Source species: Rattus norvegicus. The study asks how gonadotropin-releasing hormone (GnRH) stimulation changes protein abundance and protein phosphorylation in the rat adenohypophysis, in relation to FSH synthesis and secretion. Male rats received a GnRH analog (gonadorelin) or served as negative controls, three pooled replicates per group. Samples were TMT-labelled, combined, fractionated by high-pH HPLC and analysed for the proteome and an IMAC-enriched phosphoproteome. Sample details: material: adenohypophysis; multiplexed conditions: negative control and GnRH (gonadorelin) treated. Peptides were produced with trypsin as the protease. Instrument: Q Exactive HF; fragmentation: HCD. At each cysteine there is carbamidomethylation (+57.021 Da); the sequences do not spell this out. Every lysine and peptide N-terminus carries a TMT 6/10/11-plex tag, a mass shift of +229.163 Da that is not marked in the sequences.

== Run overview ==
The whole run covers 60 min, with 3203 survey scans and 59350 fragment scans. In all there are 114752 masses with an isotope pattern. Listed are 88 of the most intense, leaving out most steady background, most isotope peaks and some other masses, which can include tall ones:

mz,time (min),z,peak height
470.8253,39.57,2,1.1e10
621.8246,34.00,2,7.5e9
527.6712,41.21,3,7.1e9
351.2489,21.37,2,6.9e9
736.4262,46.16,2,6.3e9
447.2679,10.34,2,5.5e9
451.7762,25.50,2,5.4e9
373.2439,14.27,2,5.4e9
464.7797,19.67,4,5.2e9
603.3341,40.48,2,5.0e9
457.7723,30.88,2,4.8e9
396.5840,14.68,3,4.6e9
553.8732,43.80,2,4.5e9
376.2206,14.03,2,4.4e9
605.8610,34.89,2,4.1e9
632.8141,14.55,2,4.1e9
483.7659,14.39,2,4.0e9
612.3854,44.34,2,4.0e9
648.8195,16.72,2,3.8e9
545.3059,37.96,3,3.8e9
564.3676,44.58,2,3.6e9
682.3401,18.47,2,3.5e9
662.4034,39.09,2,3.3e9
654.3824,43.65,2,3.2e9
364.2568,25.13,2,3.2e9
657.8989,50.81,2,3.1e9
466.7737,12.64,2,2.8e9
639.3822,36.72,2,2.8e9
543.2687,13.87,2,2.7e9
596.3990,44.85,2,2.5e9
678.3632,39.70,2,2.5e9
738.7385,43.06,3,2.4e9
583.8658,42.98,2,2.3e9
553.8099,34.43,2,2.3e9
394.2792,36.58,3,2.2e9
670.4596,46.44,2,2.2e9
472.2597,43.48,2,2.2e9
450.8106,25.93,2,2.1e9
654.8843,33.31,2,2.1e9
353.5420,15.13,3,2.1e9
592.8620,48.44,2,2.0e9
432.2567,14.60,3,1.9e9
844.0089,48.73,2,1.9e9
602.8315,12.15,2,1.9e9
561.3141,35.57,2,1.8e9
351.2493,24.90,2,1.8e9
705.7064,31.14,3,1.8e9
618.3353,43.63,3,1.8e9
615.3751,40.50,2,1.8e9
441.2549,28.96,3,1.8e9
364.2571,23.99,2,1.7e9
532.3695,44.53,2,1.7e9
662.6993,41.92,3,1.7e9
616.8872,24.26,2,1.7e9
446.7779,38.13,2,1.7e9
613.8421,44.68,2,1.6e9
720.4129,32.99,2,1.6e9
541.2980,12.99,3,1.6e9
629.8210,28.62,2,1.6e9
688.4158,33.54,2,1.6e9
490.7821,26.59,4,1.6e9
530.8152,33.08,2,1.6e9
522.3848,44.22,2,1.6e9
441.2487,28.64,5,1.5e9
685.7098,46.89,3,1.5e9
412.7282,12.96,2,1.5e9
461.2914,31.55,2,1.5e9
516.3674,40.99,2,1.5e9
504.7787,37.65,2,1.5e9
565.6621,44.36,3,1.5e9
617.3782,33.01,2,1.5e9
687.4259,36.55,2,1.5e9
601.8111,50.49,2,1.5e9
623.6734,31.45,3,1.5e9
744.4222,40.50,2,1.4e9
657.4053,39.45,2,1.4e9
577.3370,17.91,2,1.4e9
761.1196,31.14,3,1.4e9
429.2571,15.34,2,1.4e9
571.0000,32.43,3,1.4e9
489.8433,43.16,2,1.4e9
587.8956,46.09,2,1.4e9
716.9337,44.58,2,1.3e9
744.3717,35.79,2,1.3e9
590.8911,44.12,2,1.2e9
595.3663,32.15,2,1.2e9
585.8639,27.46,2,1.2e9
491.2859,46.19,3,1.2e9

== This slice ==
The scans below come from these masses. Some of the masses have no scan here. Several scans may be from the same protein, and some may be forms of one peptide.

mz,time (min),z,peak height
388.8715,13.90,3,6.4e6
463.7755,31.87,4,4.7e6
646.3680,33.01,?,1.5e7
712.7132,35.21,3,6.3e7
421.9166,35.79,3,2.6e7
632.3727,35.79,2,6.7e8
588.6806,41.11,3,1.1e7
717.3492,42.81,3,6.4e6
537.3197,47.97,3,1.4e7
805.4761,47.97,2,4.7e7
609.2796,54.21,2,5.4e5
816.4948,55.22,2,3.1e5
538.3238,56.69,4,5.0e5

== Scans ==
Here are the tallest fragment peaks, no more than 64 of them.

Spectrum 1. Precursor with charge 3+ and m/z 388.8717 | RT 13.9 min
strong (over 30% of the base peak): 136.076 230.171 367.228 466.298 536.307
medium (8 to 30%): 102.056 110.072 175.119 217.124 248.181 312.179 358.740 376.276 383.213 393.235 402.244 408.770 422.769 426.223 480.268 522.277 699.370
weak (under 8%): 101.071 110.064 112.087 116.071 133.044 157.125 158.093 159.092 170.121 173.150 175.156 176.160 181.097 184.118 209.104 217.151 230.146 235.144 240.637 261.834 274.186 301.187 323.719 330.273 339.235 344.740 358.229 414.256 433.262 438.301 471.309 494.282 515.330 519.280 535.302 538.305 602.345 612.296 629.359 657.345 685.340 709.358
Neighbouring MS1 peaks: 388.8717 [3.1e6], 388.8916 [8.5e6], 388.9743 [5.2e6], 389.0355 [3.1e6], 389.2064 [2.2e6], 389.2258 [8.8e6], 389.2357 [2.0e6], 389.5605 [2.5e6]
Top candidate: YEYPAHR
Posterior probability: 0.99
Protein: Dynein axonemal assembly factor 10 (Dnaaf10, A0ABK0LB32)
Peak assignments: 175.119 = y1 +R | 312.179 = y2 +H | 383.213 = y3 +A | 480.268 = y4 +P | 240.637 = y4²⁺ | 393.235 = b1 +Y | 522.277 = b2 +E | 685.340 = b3 +Y | 158.093 = y1-NH3 | 494.282 = a2 | 657.345 = a3 | 102.056 = immonium E | 110.072 = immonium H | 112.087 = immonium R-NH3 | 136.076 = immonium Y | 230.171 = intact tag

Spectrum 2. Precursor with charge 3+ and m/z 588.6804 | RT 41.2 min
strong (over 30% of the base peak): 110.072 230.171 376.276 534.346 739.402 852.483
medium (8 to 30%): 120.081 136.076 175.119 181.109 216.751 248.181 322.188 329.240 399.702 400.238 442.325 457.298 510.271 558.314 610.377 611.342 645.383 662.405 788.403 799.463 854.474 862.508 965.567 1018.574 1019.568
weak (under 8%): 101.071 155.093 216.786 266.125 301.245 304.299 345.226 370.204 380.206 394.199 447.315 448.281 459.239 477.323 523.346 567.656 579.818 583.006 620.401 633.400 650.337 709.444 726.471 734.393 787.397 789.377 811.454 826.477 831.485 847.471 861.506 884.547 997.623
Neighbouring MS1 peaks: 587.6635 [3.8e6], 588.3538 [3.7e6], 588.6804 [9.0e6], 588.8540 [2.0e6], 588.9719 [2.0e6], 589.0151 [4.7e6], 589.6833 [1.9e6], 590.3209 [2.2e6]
Top candidate: AFYQLIHQGTK
Posterior probability: 0.99
Protein: Glucose-6-phosphate isomerase (Gpi, Q6P6V0)
Peak assignments: 376.276 = y1 +K | 477.323 = y2 +T | 534.346 = y3 +G | 662.405 = y4 +Q | 799.463 = y5 +H | 400.238 = y5²⁺ | 448.281 = b2 +AF | 611.342 = b3 +Y | 739.402 = b4 +Q | 852.483 = b5 +L | 965.567 = b6 +I | 645.383 = y4-NH3 | 583.006 = p-NH3³⁺ | 266.125 = HQ internal | 101.071 = immonium Q | 110.072 = immonium H | 120.081 = immonium F | 136.076 = immonium Y | 230.171 = intact tag

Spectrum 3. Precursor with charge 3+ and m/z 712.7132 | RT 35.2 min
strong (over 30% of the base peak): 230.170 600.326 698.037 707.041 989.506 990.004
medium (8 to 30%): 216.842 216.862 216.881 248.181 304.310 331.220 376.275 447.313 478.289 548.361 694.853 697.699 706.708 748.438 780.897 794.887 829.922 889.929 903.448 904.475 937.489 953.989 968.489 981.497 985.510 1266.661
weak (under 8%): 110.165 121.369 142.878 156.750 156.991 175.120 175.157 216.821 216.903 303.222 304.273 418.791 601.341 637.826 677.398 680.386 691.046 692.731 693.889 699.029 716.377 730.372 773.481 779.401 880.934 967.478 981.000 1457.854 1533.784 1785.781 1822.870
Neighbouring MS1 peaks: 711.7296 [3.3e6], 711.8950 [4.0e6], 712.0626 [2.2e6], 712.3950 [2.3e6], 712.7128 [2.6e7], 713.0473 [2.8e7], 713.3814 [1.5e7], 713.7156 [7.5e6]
Top candidate: no confident match

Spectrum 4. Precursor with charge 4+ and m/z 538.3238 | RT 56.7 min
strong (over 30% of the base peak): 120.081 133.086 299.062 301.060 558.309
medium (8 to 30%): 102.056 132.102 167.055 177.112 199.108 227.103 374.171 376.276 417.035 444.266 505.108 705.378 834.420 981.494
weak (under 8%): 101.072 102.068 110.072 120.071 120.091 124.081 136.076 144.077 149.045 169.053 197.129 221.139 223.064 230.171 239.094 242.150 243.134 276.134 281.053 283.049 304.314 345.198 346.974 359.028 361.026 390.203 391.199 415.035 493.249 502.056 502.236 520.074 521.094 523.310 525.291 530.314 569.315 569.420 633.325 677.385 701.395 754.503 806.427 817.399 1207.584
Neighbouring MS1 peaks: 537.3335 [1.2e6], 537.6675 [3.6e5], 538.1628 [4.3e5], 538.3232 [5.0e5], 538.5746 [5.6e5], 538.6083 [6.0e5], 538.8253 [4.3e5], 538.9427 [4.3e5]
Top candidate: ILLANFLAQTEALM[Oxidation]K
Posterior probability: 0.90
Protein: Glucose-6-phosphate isomerase (Gpi, Q6P6V0)
Peak assignments: 376.276 = y1 +K | 523.310 = y2 +M[Oxidation] | 569.420 = b3 +ILL | 754.503 = b5 +AN | 101.072 = immonium Q | 102.056 = immonium E | 120.081 = immonium F | 230.171 = intact tag

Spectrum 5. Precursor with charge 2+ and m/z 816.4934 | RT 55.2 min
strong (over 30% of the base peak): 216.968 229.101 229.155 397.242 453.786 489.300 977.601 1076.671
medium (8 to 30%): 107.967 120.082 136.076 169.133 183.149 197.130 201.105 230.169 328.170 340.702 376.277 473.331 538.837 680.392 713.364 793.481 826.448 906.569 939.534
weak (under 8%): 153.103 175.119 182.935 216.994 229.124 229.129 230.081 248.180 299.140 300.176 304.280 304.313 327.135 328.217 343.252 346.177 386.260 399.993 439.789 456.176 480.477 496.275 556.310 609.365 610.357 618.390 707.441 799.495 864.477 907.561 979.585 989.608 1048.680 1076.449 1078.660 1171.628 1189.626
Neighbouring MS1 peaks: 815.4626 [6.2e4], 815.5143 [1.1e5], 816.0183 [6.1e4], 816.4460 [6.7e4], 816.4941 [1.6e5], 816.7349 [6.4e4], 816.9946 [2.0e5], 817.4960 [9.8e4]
Top candidate: EHLALLAVPMVPL
Posterior probability: 0.99
Protein: Acetyl-coenzyme A transporter 1 (Slc33a1, Q6AYY8)
Peak assignments: 229.155 = y2 +PL | 328.217 = y3 +V | 556.310 = y5 +PM | 496.275 = b2 +EH | 609.365 = b3 +L | 680.392 = b4 +A | 793.481 = b5 +L | 906.569 = b6 +L | 453.786 = b6²⁺ | 977.601 = b7 +A | 489.300 = b7²⁺ | 1076.671 = b8 +V | 538.837 = b8²⁺ | 1048.680 = a8 | 169.133 = VP-CO internal | 197.130 = VP internal | 201.105 = PM-CO internal | 229.101 = PM internal | 328.170 = VPM internal | 230.169 = intact tag

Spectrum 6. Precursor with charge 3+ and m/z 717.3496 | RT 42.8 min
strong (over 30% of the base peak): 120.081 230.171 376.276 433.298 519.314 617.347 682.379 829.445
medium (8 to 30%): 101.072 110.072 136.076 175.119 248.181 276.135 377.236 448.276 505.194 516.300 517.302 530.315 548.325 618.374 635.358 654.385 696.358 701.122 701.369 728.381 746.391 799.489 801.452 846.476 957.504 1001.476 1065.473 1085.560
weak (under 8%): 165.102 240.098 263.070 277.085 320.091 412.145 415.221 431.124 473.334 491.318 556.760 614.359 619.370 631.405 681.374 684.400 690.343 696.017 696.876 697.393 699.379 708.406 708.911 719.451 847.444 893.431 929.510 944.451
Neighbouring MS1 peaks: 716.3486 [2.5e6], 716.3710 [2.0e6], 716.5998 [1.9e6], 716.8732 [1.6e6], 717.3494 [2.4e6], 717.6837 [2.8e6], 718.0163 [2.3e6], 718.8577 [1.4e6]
Top candidate: FAAYFQQGDM[Oxidation]ESN[Ammonia-loss]GK
Posterior probability: 0.75
Protein: Glucose-6-phosphate isomerase (Gpi, Q6P6V0), if the peptide is right
Peak assignments: 376.276 = y1 +K | 433.298 = y2 +G | 530.315 = y3 +N[Ammonia-loss] | 617.347 = y4 +S | 746.391 = y5 +E | 893.431 = y6 +M[Oxidation] | 1065.473 = y8 +GD | 377.236 = b1 +F | 448.276 = b2 +A | 519.314 = b3 +A | 682.379 = b4 +Y | 829.445 = b5 +F | 957.504 = b6 +Q | 1085.560 = b7 +Q | 728.381 = y5-H2O | 944.451 = y7-CH4SO | 1001.476 = y8-CH4SO | 491.318 = a3 | 654.385 = a4 | 801.452 = a5 | 929.510 = a6 | 696.017 = p-CH4SO³⁺ | 263.070 = DM[Oxidation] internal | 276.135 = FQ internal | 277.085 = M[Oxidation]E internal | 320.091 = GDM[Oxidation] internal | 101.072 = immonium Q | 120.081 = immonium F | 136.076 = immonium Y | 230.171 = intact tag

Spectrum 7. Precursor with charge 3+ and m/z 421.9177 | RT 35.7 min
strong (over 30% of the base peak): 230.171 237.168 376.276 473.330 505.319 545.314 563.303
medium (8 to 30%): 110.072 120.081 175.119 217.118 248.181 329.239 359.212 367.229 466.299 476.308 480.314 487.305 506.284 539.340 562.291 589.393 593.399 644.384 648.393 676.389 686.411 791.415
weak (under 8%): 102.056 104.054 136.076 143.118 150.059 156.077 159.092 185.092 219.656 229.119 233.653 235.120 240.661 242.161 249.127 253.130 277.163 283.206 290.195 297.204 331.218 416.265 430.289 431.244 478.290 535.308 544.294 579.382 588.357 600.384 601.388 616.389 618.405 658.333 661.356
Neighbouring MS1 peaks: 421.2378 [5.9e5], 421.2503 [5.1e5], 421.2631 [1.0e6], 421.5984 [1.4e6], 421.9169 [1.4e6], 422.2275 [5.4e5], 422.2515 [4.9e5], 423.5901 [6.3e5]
Top candidate: EFGIDPK
Posterior probability: 0.98
Protein: Glucose-6-phosphate isomerase (Gpi, Q6P6V0)
Peak assignments: 376.276 = y1 +K | 473.330 = y2 +P | 237.168 = y2²⁺ | 588.357 = y3 +D | 359.212 = b1 +E | 506.284 = b2 +F | 563.303 = b3 +G | 676.389 = b4 +I | 791.415 = b5 +D | 331.218 = a1 | 478.290 = a2 | 535.308 = a3 | 648.393 = a4 | 229.119 = ID internal | 102.056 = immonium E | 120.081 = immonium F | 230.171 = intact tag

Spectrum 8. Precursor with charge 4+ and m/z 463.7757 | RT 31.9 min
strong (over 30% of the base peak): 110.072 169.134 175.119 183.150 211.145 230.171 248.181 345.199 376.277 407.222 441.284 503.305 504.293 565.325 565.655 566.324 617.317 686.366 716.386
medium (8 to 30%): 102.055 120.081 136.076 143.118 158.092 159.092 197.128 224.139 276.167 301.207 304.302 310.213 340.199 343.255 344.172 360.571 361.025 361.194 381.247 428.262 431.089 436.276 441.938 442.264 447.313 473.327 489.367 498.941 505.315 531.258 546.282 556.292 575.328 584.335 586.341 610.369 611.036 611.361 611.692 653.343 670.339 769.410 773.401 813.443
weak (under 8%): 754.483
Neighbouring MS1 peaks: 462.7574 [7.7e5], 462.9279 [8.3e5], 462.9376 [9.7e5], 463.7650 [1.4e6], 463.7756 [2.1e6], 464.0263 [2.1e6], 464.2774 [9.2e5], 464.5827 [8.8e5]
Top candidate: no reliable match

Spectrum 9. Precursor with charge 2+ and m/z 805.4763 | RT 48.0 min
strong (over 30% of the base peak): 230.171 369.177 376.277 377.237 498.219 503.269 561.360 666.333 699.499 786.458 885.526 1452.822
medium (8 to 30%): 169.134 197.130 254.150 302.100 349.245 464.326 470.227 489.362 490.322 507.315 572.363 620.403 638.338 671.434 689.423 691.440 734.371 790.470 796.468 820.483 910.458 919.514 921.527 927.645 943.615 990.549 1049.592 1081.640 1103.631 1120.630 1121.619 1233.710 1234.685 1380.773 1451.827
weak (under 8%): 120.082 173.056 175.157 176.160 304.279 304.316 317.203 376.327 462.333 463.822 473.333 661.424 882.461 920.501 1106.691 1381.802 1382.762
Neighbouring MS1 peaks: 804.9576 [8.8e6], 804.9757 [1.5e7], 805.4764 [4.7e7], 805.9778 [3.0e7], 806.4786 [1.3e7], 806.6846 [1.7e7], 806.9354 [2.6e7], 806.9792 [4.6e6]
Top candidate: FLAQTEALMK
Posterior probability: 0.99
Protein: Glucose-6-phosphate isomerase (Gpi, Q6P6V0)
Peak assignments: 376.277 = y1 +K | 507.315 = y2 +M | 620.403 = y3 +L | 691.440 = y4 +A | 820.483 = y5 +E | 921.527 = y6 +T | 1049.592 = y7 +Q | 1120.630 = y8 +A | 1233.710 = y9 +L | 377.237 = b1 +F | 490.322 = b2 +L | 561.360 = b3 +A | 689.423 = b4 +Q | 790.470 = b5 +T | 919.514 = b6 +E | 990.549 = b7 +A | 1103.631 = b8 +L | 1234.685 = b9 +M | 349.245 = a1 | 462.333 = a2 | 661.424 = a4 | 796.468 = p-H2O²⁺ | 120.082 = immonium F | 230.171 = intact tag

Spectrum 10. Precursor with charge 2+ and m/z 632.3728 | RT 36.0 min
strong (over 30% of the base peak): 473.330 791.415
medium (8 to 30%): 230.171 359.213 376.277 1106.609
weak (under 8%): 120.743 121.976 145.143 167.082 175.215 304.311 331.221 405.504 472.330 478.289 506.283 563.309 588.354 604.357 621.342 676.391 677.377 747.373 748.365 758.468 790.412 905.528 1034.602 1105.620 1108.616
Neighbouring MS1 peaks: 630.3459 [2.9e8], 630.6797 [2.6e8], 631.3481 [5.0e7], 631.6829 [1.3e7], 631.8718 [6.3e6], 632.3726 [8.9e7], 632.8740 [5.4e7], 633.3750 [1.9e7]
The same neutral mass as scan 7, in a different charge state and at about the same time. Shared peaks include scan 7's b1, b2, b3, b4, b5, y1, y2 and y3.
Top candidate: EFGIDPK
Posterior probability: 0.99
Protein: Glucose-6-phosphate isomerase (Gpi, Q6P6V0)
Peak assignments: 376.277 = y1 +K | 473.330 = y2 +P | 588.354 = y3 +D | 758.468 = y5 +GI | 905.528 = y6 +F | 359.213 = b1 +E | 506.283 = b2 +F | 563.309 = b3 +G | 676.391 = b4 +I | 791.415 = b5 +D | 331.221 = a1 | 478.289 = a2 | 230.171 = intact tag

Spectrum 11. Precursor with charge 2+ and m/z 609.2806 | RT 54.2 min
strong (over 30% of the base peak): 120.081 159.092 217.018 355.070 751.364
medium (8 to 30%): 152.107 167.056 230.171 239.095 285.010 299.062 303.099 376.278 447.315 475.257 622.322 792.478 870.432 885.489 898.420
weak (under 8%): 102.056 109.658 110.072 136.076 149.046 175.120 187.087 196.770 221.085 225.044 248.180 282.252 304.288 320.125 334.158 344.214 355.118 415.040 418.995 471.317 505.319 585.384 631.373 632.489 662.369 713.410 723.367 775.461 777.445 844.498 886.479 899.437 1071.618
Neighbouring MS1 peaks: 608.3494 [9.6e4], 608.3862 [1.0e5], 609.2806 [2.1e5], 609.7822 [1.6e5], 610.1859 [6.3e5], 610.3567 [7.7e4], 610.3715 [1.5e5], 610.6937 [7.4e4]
Top candidate: NMFEFWD
Posterior probability: 0.45
Protein: Glucose-6-phosphate isomerase (Gpi, Q6P6V0), if the peptide is right
Peak assignments: 320.125 = y2 +WD | 344.214 = b1 +N | 475.257 = b2 +M | 622.322 = b3 +F | 751.364 = b4 +E | 723.367 = a4 | 102.056 = immonium E | 120.081 = immonium F | 159.092 = immonium W | 230.171 = intact tag

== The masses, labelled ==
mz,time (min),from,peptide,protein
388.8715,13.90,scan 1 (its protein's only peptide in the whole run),YEYPAHR,Dnaaf10 (rests on one peptide)
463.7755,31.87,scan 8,unknown,-
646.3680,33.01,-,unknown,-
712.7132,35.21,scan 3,unknown,-
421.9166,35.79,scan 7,EFGIDPK,Gpi
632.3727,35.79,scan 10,EFGIDPK,Gpi
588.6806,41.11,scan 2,AFYQLIHQGTK,Gpi
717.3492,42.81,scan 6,FAAYFQQGDM[Oxidation]ESN[Ammonia-loss]GK (uncertain),"Gpi, if the peptide is right"
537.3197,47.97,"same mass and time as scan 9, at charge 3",FLAQTEALMK,Gpi
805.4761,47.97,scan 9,FLAQTEALMK,Gpi
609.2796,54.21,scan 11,NMFEFWD (only a guess),"Gpi, if the peptide is right"
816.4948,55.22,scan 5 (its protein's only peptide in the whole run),EHLALLAVPMVPL,Slc33a1 (rests on one peptide)
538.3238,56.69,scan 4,ILLANFLAQTEALM[Oxidation]K,Gpi

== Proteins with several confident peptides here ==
- Scans 2, 4, 7, 9 and 10: 4 peptides of Glucose-6-phosphate isomerase (Gpi, Q6P6V0). These scans cover residues 255-261, 390-400 and 424-438 of its 558 residues. Scans 6 and 11 may belong here too.